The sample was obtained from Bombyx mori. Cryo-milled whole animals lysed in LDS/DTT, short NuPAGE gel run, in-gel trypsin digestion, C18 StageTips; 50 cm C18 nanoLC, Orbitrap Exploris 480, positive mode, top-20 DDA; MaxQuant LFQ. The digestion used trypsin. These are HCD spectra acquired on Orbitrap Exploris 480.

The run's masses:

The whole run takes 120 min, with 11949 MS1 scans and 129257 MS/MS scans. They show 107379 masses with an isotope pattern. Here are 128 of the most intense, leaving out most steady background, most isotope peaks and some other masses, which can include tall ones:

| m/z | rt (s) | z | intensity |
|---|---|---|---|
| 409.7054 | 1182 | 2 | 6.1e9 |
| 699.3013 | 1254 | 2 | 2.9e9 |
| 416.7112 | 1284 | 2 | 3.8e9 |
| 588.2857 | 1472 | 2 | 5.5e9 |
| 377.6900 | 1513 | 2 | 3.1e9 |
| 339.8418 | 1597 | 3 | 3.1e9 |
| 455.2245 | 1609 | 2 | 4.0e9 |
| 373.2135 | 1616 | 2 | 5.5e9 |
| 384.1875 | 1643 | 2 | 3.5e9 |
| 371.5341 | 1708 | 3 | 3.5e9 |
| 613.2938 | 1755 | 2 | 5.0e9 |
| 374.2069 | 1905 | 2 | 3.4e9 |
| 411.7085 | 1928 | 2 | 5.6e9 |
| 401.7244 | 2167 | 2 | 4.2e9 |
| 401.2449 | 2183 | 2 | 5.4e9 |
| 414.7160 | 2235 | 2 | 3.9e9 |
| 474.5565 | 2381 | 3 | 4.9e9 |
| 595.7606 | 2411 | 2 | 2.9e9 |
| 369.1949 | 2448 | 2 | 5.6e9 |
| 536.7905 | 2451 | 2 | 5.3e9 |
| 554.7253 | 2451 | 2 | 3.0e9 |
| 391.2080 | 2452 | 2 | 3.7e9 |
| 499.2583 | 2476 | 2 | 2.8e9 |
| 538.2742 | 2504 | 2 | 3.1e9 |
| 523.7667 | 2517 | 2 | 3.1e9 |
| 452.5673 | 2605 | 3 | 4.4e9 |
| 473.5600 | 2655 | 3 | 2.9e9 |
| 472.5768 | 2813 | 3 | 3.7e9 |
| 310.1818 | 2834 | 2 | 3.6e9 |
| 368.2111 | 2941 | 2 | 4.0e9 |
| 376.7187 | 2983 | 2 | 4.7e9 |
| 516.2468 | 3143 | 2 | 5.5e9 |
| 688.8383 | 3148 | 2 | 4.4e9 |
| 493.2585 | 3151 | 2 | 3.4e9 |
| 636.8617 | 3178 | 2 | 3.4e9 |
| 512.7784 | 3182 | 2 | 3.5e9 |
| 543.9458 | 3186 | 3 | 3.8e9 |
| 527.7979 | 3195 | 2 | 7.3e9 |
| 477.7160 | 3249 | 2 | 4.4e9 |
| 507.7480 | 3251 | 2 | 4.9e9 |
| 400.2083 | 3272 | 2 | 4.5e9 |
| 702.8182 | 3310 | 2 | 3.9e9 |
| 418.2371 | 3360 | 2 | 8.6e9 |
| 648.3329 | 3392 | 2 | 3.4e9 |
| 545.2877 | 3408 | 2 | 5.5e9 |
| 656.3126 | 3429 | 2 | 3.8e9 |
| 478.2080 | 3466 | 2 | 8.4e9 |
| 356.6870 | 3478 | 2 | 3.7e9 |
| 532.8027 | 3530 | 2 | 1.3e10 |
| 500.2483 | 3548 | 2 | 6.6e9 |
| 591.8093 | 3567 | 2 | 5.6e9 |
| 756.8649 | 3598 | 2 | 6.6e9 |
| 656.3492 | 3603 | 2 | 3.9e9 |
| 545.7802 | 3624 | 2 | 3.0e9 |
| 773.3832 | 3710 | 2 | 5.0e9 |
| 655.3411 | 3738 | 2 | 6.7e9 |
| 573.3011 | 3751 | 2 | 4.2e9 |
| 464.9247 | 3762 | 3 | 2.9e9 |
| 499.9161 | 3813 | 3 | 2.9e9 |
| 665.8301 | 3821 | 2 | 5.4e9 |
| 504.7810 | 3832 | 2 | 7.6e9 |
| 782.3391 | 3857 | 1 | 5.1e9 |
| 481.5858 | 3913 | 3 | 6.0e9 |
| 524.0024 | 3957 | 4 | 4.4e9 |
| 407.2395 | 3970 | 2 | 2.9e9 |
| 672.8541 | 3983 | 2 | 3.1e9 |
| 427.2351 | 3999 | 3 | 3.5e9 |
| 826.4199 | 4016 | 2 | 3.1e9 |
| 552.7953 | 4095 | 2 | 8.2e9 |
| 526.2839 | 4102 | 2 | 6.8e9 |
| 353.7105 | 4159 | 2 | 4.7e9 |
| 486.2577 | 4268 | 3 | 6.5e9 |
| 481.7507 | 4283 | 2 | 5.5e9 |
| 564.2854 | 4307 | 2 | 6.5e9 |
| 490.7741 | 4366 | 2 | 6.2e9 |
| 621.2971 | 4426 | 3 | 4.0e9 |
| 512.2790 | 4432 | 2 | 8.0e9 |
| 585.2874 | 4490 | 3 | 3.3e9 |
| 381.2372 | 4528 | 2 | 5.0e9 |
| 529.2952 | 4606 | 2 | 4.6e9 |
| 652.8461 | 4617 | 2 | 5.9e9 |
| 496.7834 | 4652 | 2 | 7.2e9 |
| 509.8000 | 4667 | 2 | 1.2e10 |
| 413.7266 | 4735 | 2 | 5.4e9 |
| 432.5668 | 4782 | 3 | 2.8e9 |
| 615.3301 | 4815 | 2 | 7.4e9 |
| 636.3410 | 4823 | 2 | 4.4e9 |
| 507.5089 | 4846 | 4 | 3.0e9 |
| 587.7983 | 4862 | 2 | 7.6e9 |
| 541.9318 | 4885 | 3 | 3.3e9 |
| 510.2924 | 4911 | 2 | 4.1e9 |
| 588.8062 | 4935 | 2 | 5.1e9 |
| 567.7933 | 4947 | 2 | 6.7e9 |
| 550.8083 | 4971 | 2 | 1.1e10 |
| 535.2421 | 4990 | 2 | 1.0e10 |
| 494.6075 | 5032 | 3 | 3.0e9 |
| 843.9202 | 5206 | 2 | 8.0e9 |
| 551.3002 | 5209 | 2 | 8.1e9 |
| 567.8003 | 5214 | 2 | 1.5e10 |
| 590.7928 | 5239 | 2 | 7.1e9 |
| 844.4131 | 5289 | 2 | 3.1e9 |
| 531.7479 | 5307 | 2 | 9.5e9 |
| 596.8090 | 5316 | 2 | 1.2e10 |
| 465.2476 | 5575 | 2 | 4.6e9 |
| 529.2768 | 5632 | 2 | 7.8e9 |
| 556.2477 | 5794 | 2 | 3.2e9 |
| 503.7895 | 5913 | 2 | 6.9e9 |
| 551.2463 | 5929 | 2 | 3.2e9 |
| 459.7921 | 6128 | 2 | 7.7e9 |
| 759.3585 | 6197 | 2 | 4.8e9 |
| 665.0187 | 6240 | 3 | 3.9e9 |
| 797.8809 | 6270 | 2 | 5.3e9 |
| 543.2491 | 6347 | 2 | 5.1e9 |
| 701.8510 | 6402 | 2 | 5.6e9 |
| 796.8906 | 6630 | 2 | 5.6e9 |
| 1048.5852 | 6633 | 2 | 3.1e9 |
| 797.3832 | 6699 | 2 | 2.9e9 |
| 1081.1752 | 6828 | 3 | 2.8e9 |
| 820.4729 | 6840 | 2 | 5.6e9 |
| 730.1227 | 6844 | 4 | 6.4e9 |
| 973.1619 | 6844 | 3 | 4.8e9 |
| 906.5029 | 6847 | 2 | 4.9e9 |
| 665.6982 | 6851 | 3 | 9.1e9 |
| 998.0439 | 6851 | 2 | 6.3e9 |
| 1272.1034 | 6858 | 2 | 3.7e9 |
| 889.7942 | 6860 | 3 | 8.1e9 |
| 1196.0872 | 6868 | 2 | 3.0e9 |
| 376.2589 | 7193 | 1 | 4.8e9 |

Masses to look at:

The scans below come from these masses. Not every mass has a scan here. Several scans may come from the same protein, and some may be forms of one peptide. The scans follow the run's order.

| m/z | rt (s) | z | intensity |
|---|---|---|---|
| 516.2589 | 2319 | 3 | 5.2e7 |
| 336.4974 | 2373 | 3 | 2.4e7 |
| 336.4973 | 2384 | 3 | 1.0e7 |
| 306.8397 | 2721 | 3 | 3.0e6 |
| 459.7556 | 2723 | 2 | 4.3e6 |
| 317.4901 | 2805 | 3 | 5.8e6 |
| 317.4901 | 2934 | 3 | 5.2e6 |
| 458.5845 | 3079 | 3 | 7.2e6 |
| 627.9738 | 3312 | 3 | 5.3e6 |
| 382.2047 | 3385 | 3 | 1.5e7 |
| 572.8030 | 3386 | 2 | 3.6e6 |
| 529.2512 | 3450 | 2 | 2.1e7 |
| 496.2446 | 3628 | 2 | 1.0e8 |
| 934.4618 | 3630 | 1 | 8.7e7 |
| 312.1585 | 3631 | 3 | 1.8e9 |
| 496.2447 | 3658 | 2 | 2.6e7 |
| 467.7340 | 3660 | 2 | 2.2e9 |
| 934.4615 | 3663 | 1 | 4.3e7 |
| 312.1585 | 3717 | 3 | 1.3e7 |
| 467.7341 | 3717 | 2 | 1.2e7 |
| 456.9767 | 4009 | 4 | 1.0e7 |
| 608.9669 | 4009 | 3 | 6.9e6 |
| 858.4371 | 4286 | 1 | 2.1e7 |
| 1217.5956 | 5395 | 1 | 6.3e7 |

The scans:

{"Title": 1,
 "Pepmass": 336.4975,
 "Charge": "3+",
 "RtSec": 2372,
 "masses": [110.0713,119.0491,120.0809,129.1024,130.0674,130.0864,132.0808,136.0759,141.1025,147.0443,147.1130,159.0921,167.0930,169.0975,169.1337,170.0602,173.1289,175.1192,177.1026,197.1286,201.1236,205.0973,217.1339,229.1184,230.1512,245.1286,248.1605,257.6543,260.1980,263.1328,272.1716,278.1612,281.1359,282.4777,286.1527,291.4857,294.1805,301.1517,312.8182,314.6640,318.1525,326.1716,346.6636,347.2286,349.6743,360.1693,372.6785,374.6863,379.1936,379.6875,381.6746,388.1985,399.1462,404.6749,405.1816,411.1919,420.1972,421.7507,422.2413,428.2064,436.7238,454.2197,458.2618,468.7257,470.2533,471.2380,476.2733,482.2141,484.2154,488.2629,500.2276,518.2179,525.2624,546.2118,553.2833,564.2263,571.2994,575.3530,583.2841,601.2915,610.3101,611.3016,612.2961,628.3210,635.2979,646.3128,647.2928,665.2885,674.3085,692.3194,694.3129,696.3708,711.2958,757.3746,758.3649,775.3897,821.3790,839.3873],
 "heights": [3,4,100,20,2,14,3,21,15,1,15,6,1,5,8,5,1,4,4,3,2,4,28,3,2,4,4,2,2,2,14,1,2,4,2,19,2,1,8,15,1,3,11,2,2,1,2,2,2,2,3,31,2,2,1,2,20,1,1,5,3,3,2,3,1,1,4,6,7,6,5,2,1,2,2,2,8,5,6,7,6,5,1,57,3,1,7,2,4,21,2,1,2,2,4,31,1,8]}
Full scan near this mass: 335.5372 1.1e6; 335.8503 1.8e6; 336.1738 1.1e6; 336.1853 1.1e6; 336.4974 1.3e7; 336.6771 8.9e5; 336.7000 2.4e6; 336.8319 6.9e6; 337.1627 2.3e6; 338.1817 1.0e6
Assignment: APFGM[+15.9949]H[+57.0215]FK (confidence 75%) / another sequence or form (confidence 25%)
From: Vitellogenin (VG, Q27309), if the peptide is right
Peak assignments: [(110.0713, "H immonium"), (120.0809, "F immonium"), (129.1024, "y1-H2O"), (130.0864, "y1-NH3"), (141.1025, "a2"), (147.1130, "y1"), (169.0975, "b2"), (286.1527, "y4-CH4SO++"), (294.1805, "y2"), (312.8182, "y7+++"), (314.6640, "y5-CH4SO++"), (318.1525, "y4++"), (346.6636, "y5++"), (388.1985, "y6-CH4SO++"), (399.1462, "int GM[+15.9949]H[+57.0215]"), (420.1972, "y6++"), (436.7238, "y7-CH4SO++"), (468.7257, "y7++"), (470.2533, "y3-H2O"), (471.2380, "y3-NH3"), (488.2629, "y3"), (546.2118, "int FGM[+15.9949]H[+57.0215]"), (571.2994, "y4-CH4SO"), (628.3210, "y5-CH4SO"), (635.2979, "y4"), (692.3194, "y5"), (775.3897, "y6-CH4SO"), (839.3873, "y6")]

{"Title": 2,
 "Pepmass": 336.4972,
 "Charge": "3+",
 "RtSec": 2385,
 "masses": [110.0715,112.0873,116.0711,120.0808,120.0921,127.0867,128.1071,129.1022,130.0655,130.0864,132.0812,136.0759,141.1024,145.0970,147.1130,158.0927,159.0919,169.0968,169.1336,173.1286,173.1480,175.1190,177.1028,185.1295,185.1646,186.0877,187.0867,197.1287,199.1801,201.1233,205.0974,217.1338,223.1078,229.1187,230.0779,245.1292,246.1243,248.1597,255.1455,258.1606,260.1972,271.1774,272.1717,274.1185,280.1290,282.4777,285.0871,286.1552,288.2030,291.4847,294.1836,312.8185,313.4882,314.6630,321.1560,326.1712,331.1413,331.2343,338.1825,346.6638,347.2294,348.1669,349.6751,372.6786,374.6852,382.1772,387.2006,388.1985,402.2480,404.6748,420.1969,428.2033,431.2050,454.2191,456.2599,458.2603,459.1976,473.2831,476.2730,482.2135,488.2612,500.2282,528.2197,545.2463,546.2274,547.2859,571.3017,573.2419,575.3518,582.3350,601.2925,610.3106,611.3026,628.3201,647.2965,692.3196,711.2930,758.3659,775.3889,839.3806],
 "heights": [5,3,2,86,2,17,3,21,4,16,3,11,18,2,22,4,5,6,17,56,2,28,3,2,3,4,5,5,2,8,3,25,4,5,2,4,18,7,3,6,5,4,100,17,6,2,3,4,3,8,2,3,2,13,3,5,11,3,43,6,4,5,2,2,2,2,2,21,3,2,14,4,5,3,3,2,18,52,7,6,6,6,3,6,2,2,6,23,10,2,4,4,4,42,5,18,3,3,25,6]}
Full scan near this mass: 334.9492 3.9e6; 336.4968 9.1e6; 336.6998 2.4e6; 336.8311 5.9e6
Assignment: APFGM[+15.9949]H[+57.0215]FK (confidence 60%) / another sequence or form (confidence 40%)
From: Vitellogenin (VG, Q27309), if the peptide is right
Peak assignments: [(110.0715, "H immonium"), (120.0808, "F immonium"), (129.1022, "y1-H2O"), (130.0864, "y1-NH3"), (141.1024, "a2"), (147.1130, "y1"), (169.0968, "b2"), (294.1836, "y2"), (312.8185, "y7+++"), (314.6630, "y5-CH4SO++"), (346.6638, "y5++"), (388.1985, "y6-CH4SO++"), (420.1969, "y6++"), (488.2612, "y3"), (571.3017, "y4-CH4SO"), (628.3201, "y5-CH4SO"), (692.3196, "y5"), (775.3889, "y6-CH4SO"), (839.3806, "y6")]

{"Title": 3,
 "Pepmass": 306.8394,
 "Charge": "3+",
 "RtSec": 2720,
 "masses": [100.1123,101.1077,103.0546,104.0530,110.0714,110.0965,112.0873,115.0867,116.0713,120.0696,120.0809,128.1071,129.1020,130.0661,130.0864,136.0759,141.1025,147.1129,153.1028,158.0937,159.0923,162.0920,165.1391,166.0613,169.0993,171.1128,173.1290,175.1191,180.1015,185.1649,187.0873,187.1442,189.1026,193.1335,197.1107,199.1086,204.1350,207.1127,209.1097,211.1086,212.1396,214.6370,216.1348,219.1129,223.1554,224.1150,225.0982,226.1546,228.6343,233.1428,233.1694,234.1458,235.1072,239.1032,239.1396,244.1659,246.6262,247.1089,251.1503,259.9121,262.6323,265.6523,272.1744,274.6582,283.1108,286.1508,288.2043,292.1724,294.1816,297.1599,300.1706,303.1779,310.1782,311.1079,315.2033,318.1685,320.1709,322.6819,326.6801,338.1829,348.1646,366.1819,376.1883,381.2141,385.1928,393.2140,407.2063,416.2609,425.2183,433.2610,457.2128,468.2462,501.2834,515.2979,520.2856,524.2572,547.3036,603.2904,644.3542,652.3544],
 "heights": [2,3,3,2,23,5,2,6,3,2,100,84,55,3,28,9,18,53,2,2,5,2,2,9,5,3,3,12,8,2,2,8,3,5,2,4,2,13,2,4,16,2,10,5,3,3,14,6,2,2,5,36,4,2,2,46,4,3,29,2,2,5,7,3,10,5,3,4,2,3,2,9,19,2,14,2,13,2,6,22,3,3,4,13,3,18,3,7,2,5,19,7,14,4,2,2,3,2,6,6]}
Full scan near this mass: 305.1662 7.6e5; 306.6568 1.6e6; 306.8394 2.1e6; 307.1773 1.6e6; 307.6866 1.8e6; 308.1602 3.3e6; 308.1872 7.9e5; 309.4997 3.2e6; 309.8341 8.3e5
Assignment: IHSLSFSK (confidence 99%)
From: Vitellogenin (VG, Q27309)
Peak assignments: [(101.1077, "K immonium"), (110.0714, "H immonium"), (120.0809, "F immonium"), (129.1020, "y1-H2O"), (130.0864, "y1-NH3"), (147.1129, "y1"), (216.1348, "y2-H2O"), (223.1554, "a2"), (233.1428, "b2-H2O"), (234.1458, "y2"), (251.1503, "b2"), (320.1709, "b3-H2O"), (338.1829, "b3"), (381.2141, "y3"), (425.2183, "int HSLS"), (433.2610, "b4-H2O"), (468.2462, "y4"), (520.2856, "b5-H2O")]

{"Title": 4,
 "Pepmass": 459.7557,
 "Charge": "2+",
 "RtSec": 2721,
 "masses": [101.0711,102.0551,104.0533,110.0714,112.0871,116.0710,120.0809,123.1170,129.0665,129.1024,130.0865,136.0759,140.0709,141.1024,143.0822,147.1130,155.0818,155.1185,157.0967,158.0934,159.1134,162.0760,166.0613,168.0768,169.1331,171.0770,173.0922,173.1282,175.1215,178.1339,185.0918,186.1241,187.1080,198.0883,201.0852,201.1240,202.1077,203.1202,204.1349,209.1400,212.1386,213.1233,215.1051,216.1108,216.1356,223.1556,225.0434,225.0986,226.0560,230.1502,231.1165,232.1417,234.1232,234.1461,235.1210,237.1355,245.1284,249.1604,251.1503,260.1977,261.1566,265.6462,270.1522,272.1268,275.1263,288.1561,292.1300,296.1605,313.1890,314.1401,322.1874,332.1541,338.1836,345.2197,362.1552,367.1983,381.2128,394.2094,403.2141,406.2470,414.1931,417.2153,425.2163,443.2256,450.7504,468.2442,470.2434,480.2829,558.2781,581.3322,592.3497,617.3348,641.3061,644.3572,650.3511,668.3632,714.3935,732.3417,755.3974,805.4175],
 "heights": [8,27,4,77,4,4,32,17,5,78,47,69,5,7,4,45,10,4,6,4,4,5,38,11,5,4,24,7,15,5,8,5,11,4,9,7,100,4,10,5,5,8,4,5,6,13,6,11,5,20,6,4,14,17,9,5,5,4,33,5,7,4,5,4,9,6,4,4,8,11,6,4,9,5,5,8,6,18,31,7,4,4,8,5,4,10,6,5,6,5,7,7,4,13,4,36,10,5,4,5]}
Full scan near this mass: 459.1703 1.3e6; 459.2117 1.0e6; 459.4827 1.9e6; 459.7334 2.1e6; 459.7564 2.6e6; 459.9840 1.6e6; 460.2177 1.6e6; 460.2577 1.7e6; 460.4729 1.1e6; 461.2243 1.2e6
The same neutral mass as scan 3, at another charge and at about the same time. The peaks in common include scan 3's b2, b3, y1, y2, y3 and y4.
Assignment: IHSLSFSK (confidence 99%)
From: Vitellogenin (VG, Q27309)
Peak assignments: [(110.0714, "H immonium"), (120.0809, "F immonium"), (129.1024, "y1-H2O"), (130.0865, "y1-NH3"), (147.1130, "y1"), (216.1356, "y2-H2O"), (223.1556, "a2"), (234.1461, "y2"), (251.1503, "b2"), (288.1561, "int SLS"), (338.1836, "b3"), (381.2128, "y3"), (394.2094, "y7-H2O++"), (403.2141, "y7++"), (425.2163, "int HSLS"), (450.7504, "prec-H2O++"), (468.2442, "y4"), (581.3322, "y5"), (650.3511, "y6-H2O"), (668.3632, "y6"), (805.4175, "y7")]

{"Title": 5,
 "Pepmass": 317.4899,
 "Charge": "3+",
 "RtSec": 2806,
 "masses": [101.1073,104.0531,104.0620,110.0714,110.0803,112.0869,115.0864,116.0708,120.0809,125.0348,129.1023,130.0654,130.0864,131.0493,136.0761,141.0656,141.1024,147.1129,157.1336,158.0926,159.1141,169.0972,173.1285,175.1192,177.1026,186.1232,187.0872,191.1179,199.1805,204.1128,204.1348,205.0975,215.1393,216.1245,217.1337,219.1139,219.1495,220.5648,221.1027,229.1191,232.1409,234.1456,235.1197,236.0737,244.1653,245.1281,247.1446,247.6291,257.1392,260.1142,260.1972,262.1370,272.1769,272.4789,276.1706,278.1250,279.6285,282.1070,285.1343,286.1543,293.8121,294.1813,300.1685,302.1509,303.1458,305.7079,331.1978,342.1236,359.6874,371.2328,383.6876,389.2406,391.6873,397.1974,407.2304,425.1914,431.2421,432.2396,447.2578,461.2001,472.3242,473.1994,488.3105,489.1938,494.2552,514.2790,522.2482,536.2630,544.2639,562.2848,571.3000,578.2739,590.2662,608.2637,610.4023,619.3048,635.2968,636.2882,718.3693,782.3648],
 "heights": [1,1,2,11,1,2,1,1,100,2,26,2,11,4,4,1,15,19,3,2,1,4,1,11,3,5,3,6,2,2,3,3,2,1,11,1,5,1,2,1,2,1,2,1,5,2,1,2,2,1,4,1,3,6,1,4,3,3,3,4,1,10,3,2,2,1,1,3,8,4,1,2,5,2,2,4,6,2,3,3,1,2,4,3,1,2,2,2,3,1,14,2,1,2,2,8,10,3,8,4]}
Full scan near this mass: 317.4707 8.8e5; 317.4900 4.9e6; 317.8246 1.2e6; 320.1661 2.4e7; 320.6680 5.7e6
Assignment: APFGM[+15.9949]HFK (confidence 99%)
From: Vitellogenin (VG, Q27309)
Peak assignments: [(101.1073, "K immonium"), (104.0531, "M immonium"), (110.0714, "H immonium"), (120.0809, "F immonium"), (129.1023, "y1-H2O"), (130.0864, "y1-NH3"), (141.1024, "a2"), (147.1129, "y1"), (169.0972, "b2"), (177.1026, "int FG-CO"), (205.0975, "int FG"), (216.1245, "y3++"), (217.1337, "int PF-CO"), (245.1281, "int PF"), (257.1392, "int HF-CO"), (276.1706, "y2-H2O"), (285.1343, "int HF"), (293.8121, "y7+++"), (294.1813, "y2"), (302.1509, "int PFG"), (342.1236, "int GM[+15.9949]H"), (359.6874, "y6-CH4SO++"), (391.6873, "y6++"), (431.2421, "y3"), (489.1938, "int FGM[+15.9949]H"), (514.2790, "y4-CH4SO"), (571.3000, "y5-CH4SO"), (578.2739, "y4"), (635.2968, "y5"), (718.3693, "y6-CH4SO"), (782.3648, "y6")]

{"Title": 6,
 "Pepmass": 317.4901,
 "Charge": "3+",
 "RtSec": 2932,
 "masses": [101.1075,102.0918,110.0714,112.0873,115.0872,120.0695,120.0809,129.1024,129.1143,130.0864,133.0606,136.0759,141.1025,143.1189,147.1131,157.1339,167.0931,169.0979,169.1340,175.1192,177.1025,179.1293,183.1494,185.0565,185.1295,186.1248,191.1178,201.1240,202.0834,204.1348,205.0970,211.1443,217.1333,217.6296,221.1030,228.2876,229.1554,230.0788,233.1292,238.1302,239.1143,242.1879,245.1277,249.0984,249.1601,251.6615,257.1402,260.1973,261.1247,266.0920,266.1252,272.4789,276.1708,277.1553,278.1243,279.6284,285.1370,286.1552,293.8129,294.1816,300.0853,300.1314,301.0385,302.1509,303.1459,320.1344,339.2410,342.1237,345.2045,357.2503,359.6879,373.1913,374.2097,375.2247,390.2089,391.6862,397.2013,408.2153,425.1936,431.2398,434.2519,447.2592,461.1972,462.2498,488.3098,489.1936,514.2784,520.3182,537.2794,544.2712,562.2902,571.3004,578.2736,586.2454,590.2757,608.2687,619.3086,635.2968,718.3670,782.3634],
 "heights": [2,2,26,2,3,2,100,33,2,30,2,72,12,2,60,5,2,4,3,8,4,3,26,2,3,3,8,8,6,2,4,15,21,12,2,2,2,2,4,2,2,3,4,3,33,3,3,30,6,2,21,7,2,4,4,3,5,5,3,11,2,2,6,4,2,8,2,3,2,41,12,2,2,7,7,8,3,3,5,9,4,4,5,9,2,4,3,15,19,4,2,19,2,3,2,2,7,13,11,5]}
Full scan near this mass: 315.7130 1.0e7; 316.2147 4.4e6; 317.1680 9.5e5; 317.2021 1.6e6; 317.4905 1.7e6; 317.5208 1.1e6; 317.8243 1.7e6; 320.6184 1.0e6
The same precursor as scan 5, but 2 min later. Recurring here: scan 5's y1, y2, y3, y4, y5, y6, y6++ and y7+++.
Assignment: APFGM[+15.9949]HFK (confidence 99%)
From: Vitellogenin (VG, Q27309)
Peak assignments: [(101.1075, "K immonium"), (110.0714, "H immonium"), (120.0809, "F immonium"), (129.1024, "y1-H2O"), (130.0864, "y1-NH3"), (141.1025, "a2"), (147.1131, "y1"), (169.0979, "b2"), (276.1708, "y2-H2O"), (277.1553, "y2-NH3"), (293.8129, "y7+++"), (294.1816, "y2"), (302.1509, "int PFG"), (320.1344, "b6-H2O++"), (342.1237, "int GM[+15.9949]H"), (359.6879, "y6-CH4SO++"), (373.1913, "b4"), (391.6862, "y6++"), (431.2398, "y3"), (489.1936, "int FGM[+15.9949]H"), (514.2784, "y4-CH4SO"), (571.3004, "y5-CH4SO"), (578.2736, "y4"), (586.2454, "int PFGM[+15.9949]H"), (635.2968, "y5"), (718.3670, "y6-CH4SO"), (782.3634, "y6")]

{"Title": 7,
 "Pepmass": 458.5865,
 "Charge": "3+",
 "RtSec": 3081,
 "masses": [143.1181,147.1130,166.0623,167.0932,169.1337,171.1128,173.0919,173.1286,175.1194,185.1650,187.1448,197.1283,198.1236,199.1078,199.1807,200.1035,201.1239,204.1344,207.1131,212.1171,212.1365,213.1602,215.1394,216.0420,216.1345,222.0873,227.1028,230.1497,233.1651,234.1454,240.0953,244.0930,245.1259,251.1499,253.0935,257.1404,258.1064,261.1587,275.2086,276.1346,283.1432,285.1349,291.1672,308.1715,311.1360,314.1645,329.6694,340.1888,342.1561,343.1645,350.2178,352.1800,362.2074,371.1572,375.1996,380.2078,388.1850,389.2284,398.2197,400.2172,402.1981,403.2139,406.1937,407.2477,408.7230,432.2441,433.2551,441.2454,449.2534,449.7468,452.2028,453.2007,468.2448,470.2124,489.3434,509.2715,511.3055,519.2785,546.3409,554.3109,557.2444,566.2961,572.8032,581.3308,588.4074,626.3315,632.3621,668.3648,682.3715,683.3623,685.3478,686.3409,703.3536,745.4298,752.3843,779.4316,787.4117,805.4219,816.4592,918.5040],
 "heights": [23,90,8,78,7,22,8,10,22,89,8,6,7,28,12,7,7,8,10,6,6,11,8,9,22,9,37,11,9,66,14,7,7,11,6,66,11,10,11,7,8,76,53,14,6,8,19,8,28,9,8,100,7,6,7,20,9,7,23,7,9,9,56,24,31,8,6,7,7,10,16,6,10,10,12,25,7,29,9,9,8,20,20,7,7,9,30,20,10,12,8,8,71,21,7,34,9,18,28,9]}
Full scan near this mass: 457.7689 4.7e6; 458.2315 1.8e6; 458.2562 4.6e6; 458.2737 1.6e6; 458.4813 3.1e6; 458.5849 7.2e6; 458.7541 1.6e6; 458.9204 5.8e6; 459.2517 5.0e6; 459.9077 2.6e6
Compared with scan 4, this peptide measures about 455.24 Da heavier. Recurring here: that scan's y1, y2, y4, y5, y6, y7 and y7++.
Assignment: TKPEIHSLSFSK (confidence 99%)
From: Vitellogenin (VG, Q27309)
Peak assignments: [(147.1130, "y1"), (212.1365, "b2-H2O"), (216.1345, "y2-H2O"), (230.1497, "b2"), (234.1454, "y2"), (291.1672, "y5++"), (403.2139, "y7++"), (468.2448, "y4"), (572.8032, "y10++"), (581.3308, "y5"), (668.3648, "y6"), (787.4117, "y7-H2O"), (805.4219, "y7"), (918.5040, "y8")]

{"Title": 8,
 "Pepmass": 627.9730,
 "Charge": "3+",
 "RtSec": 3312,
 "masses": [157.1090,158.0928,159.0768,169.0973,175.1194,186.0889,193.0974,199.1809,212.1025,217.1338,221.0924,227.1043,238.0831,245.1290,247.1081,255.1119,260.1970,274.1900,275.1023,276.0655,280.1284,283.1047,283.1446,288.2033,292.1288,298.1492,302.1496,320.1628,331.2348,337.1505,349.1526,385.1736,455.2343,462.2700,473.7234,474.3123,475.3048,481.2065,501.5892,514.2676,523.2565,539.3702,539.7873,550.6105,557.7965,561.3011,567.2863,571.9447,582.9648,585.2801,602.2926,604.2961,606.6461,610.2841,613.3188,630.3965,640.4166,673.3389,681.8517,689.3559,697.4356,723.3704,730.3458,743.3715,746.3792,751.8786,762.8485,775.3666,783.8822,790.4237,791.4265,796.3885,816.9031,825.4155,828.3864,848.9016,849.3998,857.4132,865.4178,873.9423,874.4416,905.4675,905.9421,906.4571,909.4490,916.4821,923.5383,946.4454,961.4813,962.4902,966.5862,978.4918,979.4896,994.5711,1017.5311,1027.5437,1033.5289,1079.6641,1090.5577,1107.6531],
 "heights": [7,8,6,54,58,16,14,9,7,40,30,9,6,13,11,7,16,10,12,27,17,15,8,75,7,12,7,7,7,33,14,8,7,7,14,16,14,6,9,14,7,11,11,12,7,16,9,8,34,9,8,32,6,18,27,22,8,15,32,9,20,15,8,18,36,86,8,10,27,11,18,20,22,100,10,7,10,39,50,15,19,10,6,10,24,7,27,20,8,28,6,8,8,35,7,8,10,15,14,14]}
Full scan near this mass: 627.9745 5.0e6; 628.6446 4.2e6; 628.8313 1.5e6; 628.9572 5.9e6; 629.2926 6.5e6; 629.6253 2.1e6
Assignment: APFGMHFK[+57.0215]YGQSGEIR (confidence 45%) / APFGMH[+57.0215]FKYGQSGEIR (confidence 25%) / APFGM[+57.0215]HFKYGQSGEIR (confidence 5%) / another sequence or form (confidence 25%)
The site of the modification is ambiguous.
From: Vitellogenin (VG, Q27309), if the peptide is right
Peak assignments (first sequence): [(157.1090, "y1-H2O"), (158.0928, "y1-NH3"), (169.0973, "b2"), (175.1194, "y1"), (288.2033, "y2"), (302.1496, "int PFG"), (349.1526, "int YGQ"), (561.3011, "y5"), (571.9447, "y14+++"), (604.2961, "y15+++"), (689.3559, "y6"), (746.3792, "y7"), (775.3666, "y13-NH3++"), (783.8822, "y13++"), (848.9016, "y14-NH3++"), (849.3998, "y14-NH3++ isotope"), (857.4132, "y14++"), (905.9421, "y15++"), (909.4490, "y8")]

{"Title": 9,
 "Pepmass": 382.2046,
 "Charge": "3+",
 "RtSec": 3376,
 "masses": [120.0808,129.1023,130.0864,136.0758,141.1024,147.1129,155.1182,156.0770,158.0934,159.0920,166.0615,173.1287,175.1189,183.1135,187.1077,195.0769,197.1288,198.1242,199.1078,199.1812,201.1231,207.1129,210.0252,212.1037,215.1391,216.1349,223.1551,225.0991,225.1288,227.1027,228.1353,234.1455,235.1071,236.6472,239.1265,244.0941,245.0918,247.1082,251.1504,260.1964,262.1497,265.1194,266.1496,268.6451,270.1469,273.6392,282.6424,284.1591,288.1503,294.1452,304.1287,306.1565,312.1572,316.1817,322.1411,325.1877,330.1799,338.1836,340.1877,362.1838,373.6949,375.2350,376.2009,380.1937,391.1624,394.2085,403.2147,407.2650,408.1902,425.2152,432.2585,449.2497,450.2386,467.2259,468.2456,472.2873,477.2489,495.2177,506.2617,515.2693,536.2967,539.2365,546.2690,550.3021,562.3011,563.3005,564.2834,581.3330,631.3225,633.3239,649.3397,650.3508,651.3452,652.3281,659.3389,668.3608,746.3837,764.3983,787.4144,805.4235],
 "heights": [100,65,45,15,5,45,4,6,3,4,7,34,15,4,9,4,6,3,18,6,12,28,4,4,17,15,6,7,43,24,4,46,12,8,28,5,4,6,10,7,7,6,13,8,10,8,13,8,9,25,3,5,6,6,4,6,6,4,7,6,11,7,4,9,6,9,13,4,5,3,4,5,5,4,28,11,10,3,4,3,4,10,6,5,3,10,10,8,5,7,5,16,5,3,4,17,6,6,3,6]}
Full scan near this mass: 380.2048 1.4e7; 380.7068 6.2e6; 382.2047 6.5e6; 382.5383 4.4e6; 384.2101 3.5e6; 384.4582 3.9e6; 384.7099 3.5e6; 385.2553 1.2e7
Relative to scan 4, this peptide measures about 226.10 Da heavier. Shared peaks include scan 4's y1, y2, y4, y5, y6, y7 and y7++. Shifted by that mass: scan 4's b2 to 477.2489 (b4 here), b3 to 564.2834 (b5 here).
Assignment: PEIHSLSFSK (confidence 99%)
From: Vitellogenin (VG, Q27309)
Peak assignments: [(120.0808, "F immonium"), (129.1023, "y1-H2O"), (130.0864, "y1-NH3"), (147.1129, "y1"), (173.1287, "int SL-CO"), (183.1135, "int SL-H2O"), (199.1078, "a2"), (201.1231, "int SL"), (207.1129, "int SF-CO"), (216.1349, "y2-H2O"), (223.1551, "int IH-CO"), (225.0991, "int HS"), (227.1027, "b2"), (234.1455, "y2"), (235.1071, "int SF"), (239.1265, "b4++"), (251.1504, "int IH"), (273.6392, "b5-H2O++"), (282.6424, "b5++"), (304.1287, "int SFS-H2O"), (322.1411, "int SFS"), (330.1799, "b6-H2O++"), (338.1836, "int IHS"), (340.1877, "b3"), (362.1838, "int EIH-H2O"), (373.6949, "b7-H2O++"), (376.2009, "prec-H2O+++"), (380.1937, "int EIH"), (394.2085, "y7-H2O++"), (403.2147, "y7++"), (425.2152, "int HSLS"), (449.2497, "a4"), (450.2386, "y4-H2O"), (467.2259, "int EIHS"), (468.2456, "y4"), (477.2489, "b4"), (515.2693, "y9-H2O++"), (546.2690, "b5-H2O"), (564.2834, "b5"), (581.3330, "y5"), (650.3508, "y6-H2O"), (651.3452, "y6-NH3"), (668.3608, "y6"), (746.3837, "b7-H2O"), (764.3983, "b7"), (787.4144, "y7-H2O"), (805.4235, "y7")]

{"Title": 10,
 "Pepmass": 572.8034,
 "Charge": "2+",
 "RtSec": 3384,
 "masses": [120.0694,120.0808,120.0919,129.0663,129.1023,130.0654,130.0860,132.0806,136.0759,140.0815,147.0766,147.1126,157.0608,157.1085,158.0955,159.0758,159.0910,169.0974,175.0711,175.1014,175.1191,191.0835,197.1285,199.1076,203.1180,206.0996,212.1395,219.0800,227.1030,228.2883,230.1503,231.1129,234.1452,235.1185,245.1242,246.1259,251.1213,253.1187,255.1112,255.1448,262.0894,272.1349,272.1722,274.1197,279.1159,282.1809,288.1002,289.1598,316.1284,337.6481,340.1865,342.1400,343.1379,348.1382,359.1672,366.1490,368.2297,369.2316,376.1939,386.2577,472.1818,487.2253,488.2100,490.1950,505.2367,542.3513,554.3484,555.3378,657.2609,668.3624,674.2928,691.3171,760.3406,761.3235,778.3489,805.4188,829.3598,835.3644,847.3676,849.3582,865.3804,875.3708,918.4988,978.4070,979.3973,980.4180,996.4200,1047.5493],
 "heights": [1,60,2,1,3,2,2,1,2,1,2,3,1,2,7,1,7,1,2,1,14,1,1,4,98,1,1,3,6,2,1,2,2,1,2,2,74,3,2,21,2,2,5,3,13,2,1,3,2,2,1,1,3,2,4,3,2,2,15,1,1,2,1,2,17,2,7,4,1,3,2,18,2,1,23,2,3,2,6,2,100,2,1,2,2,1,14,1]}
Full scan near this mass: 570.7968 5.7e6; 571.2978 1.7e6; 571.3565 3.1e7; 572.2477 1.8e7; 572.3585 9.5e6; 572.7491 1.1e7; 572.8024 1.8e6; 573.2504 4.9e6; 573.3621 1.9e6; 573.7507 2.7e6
The same neutral mass as scan 9, at another charge and at about the same time. Shared peaks include that scan's b2, b3, y1, y2, y6 and y7.
Assignment: PEIHSLSFSK (confidence 60%) / another sequence or form (confidence 40%)
From: Vitellogenin (VG, Q27309), if the peptide is right
Peak assignments: [(120.0808, "F immonium"), (129.1023, "y1-H2O"), (130.0860, "y1-NH3"), (147.1126, "y1"), (199.1076, "a2"), (227.1030, "b2"), (234.1452, "y2"), (340.1865, "b3"), (668.3624, "y6"), (805.4188, "y7"), (918.4988, "y8"), (1047.5493, "y9")]

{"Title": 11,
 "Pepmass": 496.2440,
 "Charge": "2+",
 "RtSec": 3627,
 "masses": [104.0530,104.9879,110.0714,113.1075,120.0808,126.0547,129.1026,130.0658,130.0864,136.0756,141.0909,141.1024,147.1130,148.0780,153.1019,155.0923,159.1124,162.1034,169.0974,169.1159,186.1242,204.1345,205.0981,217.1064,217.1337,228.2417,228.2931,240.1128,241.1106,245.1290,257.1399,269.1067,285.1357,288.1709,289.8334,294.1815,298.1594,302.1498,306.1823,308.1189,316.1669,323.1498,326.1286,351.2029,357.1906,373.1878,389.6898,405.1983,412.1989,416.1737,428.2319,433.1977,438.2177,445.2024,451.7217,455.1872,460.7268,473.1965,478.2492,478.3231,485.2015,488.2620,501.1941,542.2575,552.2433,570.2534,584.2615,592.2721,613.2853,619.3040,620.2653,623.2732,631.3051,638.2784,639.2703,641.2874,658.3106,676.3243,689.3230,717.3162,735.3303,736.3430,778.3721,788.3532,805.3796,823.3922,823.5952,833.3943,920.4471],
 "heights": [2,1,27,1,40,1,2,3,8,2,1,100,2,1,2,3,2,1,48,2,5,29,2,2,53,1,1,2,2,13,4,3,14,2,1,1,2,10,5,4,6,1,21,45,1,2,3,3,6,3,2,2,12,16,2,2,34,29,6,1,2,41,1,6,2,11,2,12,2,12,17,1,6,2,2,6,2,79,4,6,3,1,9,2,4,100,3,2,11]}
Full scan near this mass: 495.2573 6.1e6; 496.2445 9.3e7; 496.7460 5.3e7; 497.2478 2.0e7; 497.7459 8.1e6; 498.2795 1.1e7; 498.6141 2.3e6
Assignment: no confident match

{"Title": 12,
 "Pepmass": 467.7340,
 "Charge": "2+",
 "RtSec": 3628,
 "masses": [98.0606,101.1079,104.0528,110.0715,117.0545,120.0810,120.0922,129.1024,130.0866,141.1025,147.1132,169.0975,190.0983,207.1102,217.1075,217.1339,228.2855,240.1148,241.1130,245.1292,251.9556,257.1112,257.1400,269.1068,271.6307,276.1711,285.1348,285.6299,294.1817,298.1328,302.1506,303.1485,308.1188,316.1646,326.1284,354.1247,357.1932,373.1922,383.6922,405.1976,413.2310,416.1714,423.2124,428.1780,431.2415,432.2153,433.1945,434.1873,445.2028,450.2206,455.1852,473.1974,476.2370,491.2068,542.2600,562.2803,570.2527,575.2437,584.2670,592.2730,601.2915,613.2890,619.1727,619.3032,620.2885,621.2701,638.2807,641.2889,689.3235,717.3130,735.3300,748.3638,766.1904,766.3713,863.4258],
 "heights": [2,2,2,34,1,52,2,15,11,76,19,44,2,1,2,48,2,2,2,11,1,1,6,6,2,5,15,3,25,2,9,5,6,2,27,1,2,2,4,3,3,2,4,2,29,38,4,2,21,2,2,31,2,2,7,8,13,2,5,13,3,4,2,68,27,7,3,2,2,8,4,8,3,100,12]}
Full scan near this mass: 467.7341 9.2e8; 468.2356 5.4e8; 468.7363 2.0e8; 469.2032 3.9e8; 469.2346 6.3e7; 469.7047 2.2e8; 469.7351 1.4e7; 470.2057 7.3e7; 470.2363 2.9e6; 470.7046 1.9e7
Against scan 5, the neutral mass is about 15.99 Da lighter. The peaks in common include scan 5's b2, y1, y2 and y3. Shifted by that mass, divided by the ion's charge: that scan's y4 to 562.2803, y5 to 619.3032, y6 to 766.3713, y6++ to 383.6922.
Assignment: APFGMHFK (confidence 99%)
From: Vitellogenin (VG, Q27309)
Peak assignments: [(101.1079, "K immonium"), (104.0528, "M immonium"), (110.0715, "H immonium"), (120.0810, "F immonium"), (129.1024, "y1-H2O"), (130.0866, "y1-NH3"), (141.1025, "a2"), (147.1132, "y1"), (169.0975, "b2"), (217.1339, "int PF-CO"), (241.1130, "int MH-CO"), (245.1292, "int PF"), (257.1400, "int HF-CO"), (269.1068, "int MH"), (276.1711, "y2-H2O"), (285.1348, "int HF"), (294.1817, "y2"), (302.1506, "int PFG"), (316.1646, "b3"), (326.1284, "int GMH"), (373.1922, "b4"), (383.6922, "y6++"), (413.2310, "y3-H2O"), (431.2415, "y3"), (432.2153, "y7++"), (433.1945, "int PFGM"), (473.1974, "int FGMH"), (562.2803, "y4"), (570.2527, "int PFGMH"), (613.2890, "a6"), (619.3032, "y5"), (641.2889, "b6"), (766.3713, "y6"), (863.4258, "y7")]

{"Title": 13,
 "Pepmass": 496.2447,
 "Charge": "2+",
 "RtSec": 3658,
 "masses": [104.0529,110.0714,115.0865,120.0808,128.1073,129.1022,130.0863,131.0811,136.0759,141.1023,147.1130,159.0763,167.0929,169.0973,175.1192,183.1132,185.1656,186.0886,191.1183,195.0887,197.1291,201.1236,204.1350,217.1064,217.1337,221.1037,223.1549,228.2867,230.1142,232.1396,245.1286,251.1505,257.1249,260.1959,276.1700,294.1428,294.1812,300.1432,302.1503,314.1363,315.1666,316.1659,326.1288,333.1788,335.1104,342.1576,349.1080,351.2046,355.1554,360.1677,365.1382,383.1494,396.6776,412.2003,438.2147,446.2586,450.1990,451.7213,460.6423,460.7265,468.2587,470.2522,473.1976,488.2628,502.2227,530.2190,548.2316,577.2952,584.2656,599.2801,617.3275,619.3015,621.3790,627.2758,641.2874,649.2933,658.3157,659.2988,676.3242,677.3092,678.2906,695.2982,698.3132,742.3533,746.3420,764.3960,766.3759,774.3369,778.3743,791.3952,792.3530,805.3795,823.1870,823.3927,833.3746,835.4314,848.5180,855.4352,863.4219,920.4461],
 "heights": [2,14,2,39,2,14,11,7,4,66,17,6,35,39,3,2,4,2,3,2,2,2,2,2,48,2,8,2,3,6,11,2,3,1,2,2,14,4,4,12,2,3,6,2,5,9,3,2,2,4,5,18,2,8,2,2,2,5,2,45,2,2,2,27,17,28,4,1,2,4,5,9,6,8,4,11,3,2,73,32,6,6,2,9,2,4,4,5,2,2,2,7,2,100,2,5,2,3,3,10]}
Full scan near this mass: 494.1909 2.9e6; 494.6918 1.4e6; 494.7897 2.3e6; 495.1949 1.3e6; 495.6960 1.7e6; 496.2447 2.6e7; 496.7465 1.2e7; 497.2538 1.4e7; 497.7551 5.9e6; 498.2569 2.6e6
Against scan 12, the neutral mass is about 57.02 Da heavier. Recurring here: scan 12's b2, b3, y1 and y2. Moved by the same mass: that scan's b6 to 698.3132, y3 to 488.2628, y4 to 619.3015, y5 to 676.3242, y6 to 823.3927.
Assignment: APFGMH[+57.0215]FK (confidence 75%) / another sequence or form (confidence 25%)
From: Vitellogenin (VG, Q27309), if the peptide is right
Peak assignments: [(104.0529, "M immonium"), (110.0714, "H immonium"), (120.0808, "F immonium"), (129.1022, "y1-H2O"), (130.0863, "y1-NH3"), (141.1023, "a2"), (147.1130, "y1"), (169.0973, "b2"), (217.1337, "int PF-CO"), (245.1286, "int PF"), (276.1700, "y2-H2O"), (294.1812, "y2"), (302.1503, "int PFG"), (316.1659, "b3"), (326.1288, "int MH[+57.0215]"), (342.1576, "int H[+57.0215]F"), (383.1494, "int GMH[+57.0215]"), (412.2003, "y6++"), (460.7265, "y7++"), (470.2522, "y3-H2O"), (473.1976, "int MH[+57.0215]F"), (488.2628, "y3"), (530.2190, "int FGMH[+57.0215]"), (619.3015, "y4"), (627.2758, "int PFGMH[+57.0215]"), (659.2988, "y5-NH3"), (676.3242, "y5"), (698.3132, "b6"), (774.3369, "int PFGMH[+57.0215]F"), (823.3927, "y6"), (920.4461, "y7")]

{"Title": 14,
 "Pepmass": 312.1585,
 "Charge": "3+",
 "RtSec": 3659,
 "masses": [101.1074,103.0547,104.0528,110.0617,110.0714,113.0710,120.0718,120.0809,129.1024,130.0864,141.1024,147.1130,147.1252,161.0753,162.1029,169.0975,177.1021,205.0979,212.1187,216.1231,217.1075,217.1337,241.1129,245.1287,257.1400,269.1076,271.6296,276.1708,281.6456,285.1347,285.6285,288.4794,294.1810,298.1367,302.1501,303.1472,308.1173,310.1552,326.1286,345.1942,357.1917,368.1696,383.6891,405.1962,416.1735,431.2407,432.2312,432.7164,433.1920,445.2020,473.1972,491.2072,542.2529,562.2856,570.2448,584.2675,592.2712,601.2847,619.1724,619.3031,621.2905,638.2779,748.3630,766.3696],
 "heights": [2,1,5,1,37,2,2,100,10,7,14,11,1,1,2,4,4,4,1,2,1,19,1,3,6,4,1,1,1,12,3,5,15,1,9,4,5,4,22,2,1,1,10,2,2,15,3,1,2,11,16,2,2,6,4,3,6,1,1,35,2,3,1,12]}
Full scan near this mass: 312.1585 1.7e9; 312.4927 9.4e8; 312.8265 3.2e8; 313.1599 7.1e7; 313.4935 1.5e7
The same neutral mass as scan 12, in a different charge state. Recurring here: scan 12's b2, y1, y2, y3, y4, y5, y6 and y6++.
Assignment: APFGMHFK (confidence 99%)
From: Vitellogenin (VG, Q27309)
Peak assignments: [(101.1074, "K immonium"), (104.0528, "M immonium"), (110.0714, "H immonium"), (120.0809, "F immonium"), (129.1024, "y1-H2O"), (130.0864, "y1-NH3"), (141.1024, "a2"), (147.1130, "y1"), (169.0975, "b2"), (177.1021, "int FG-CO"), (205.0979, "int FG"), (216.1231, "y3++"), (217.1337, "int PF-CO"), (241.1129, "int MH-CO"), (245.1287, "int PF"), (257.1400, "int HF-CO"), (269.1076, "int MH"), (276.1708, "y2-H2O"), (281.6456, "y4++"), (285.1347, "int HF"), (288.4794, "y7+++"), (294.1810, "y2"), (302.1501, "int PFG"), (310.1552, "y5++"), (326.1286, "int GMH"), (383.6891, "y6++"), (416.1735, "int MHF"), (431.2407, "y3"), (433.1920, "int PFGM"), (473.1972, "int FGMH"), (562.2856, "y4"), (619.3031, "y5"), (766.3696, "y6")]

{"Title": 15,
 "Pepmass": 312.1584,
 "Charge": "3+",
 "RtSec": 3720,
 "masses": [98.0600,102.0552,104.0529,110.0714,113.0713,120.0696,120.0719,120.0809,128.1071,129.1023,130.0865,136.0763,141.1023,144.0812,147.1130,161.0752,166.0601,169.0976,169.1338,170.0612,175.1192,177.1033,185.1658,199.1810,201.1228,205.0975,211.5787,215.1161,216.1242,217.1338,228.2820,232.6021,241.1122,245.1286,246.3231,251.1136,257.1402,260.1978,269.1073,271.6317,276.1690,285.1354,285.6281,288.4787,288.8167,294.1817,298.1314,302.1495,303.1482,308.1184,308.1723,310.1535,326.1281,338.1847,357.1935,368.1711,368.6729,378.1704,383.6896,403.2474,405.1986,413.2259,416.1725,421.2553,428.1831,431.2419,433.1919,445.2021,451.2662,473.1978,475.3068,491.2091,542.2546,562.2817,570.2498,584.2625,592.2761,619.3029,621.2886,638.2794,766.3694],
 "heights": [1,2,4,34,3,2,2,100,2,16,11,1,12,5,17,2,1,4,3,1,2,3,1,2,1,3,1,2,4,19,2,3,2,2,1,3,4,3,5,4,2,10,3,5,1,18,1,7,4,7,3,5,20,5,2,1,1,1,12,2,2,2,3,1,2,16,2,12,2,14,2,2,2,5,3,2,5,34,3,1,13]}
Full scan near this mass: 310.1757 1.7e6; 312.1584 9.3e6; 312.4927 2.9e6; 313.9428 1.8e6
Same neutral mass as scan 12, at another charge, but 2 min later. Recurring here: scan 12's b2, y1, y2, y3, y4, y5, y6 and y6++.
Assignment: APFGMHFK (confidence 99%)
From: Vitellogenin (VG, Q27309)
Peak assignments: [(104.0529, "M immonium"), (110.0714, "H immonium"), (120.0809, "F immonium"), (129.1023, "y1-H2O"), (130.0865, "y1-NH3"), (141.1023, "a2"), (147.1130, "y1"), (169.0976, "b2"), (177.1033, "int FG-CO"), (205.0975, "int FG"), (216.1242, "y3++"), (217.1338, "int PF-CO"), (241.1122, "int MH-CO"), (245.1286, "int PF"), (257.1402, "int HF-CO"), (269.1073, "int MH"), (276.1690, "y2-H2O"), (285.1354, "int HF"), (288.4787, "y7+++"), (294.1817, "y2"), (302.1495, "int PFG"), (310.1535, "y5++"), (326.1281, "int GMH"), (383.6896, "y6++"), (416.1725, "int MHF"), (431.2419, "y3"), (433.1919, "int PFGM"), (473.1978, "int FGMH"), (562.2817, "y4"), (570.2498, "int PFGMH"), (619.3029, "y5"), (766.3694, "y6")]

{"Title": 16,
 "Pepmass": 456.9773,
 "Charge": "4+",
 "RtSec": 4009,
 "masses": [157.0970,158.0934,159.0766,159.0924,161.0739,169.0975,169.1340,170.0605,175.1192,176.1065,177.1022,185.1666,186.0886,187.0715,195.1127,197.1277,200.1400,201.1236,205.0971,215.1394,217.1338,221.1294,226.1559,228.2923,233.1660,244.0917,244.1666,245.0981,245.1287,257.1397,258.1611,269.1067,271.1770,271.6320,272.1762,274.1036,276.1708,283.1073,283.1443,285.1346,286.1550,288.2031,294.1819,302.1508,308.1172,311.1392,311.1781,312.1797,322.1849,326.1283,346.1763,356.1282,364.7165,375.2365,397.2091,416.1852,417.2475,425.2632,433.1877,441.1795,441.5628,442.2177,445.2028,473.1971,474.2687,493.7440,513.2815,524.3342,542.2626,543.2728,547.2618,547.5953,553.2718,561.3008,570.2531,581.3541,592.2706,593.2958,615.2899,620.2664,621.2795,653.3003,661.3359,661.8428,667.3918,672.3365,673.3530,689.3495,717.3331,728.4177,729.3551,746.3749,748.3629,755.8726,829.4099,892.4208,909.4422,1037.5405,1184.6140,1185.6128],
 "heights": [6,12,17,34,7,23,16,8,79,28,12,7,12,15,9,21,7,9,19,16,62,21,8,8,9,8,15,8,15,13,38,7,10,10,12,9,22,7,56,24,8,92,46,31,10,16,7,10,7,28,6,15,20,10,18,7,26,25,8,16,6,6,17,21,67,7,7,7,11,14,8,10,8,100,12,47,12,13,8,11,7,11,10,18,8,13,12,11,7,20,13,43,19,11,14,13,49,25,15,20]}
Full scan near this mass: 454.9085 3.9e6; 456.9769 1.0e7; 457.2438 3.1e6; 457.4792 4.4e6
Relative to scan 14, the neutral mass is about 890.43 Da heavier. Shared peaks include that scan's b2. Shifted by that mass, divided by the ion's charge: that scan's y1 to 1037.5405 (y9 here), y2 to 1184.6140 (y10 here), y3++ to 661.3359 (y11++ here).
Assignment: APFGMHFKYGQSGEIR (confidence 99%)
From: Vitellogenin (VG, Q27309)
Peak assignments: [(158.0934, "y1-NH3"), (169.0975, "b2"), (175.1192, "y1"), (271.1770, "y2-NH3"), (274.1036, "int SGE"), (288.2031, "y2"), (302.1508, "int PFG"), (326.1283, "int GMH"), (417.2475, "y3"), (433.1877, "int PFGM"), (473.1971, "int FGMH"), (474.2687, "y4"), (561.3008, "y5"), (570.2531, "int PFGMH"), (661.3359, "y11++"), (672.3365, "y6-NH3"), (729.3551, "y7-NH3"), (746.3749, "y7"), (892.4208, "y8-NH3"), (909.4422, "y8"), (1037.5405, "y9"), (1184.6140, "y10"), (1185.6128, "y10 isotope")]

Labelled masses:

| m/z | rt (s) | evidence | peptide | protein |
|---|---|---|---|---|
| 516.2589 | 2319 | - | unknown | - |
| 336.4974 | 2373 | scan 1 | APFGM[+15.9949]H[+57.0215]FK (uncertain) | VG, if the peptide is right |
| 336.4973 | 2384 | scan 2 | APFGM[+15.9949]H[+57.0215]FK (uncertain) | VG, if the peptide is right |
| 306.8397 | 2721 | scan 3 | IHSLSFSK | VG |
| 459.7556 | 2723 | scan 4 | IHSLSFSK | VG |
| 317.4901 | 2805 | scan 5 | APFGM[+15.9949]HFK | VG |
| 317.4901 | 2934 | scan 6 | APFGM[+15.9949]HFK | VG |
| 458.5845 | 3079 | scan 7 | TKPEIHSLSFSK | VG |
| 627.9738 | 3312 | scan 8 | APFGMHFK[+57.0215]YGQSGEIR (only a guess) | VG, if the peptide is right |
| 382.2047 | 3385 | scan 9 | PEIHSLSFSK | VG |
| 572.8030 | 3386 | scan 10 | PEIHSLSFSK (uncertain) | VG, if the peptide is right |
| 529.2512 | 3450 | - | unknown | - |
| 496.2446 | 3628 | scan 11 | unknown | - |
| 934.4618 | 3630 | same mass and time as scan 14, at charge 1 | APFGMHFK | VG |
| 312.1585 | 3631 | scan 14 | APFGMHFK | VG |
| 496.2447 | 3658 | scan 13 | APFGMH[+57.0215]FK (uncertain) | VG, if the peptide is right |
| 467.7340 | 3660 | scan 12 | APFGMHFK | VG |
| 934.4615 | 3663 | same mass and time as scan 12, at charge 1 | APFGMHFK | VG |
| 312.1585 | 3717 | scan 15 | APFGMHFK | VG |
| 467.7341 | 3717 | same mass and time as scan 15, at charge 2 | APFGMHFK | VG |
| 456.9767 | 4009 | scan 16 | APFGMHFKYGQSGEIR | VG |
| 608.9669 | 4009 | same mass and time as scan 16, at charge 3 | APFGMHFKYGQSGEIR | VG |
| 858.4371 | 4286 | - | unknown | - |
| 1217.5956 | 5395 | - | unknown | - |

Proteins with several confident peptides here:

- Scans 3, 4, 5, 6, 7, 9, 12, 14, 15 and 16: 5 peptides of Vitellogenin (VG, Q27309). These scans cover residues 1257-1268 and 1276-1291 of its 1782 residues. Scans 1, 2, 8, 10 and 13 may belong here too.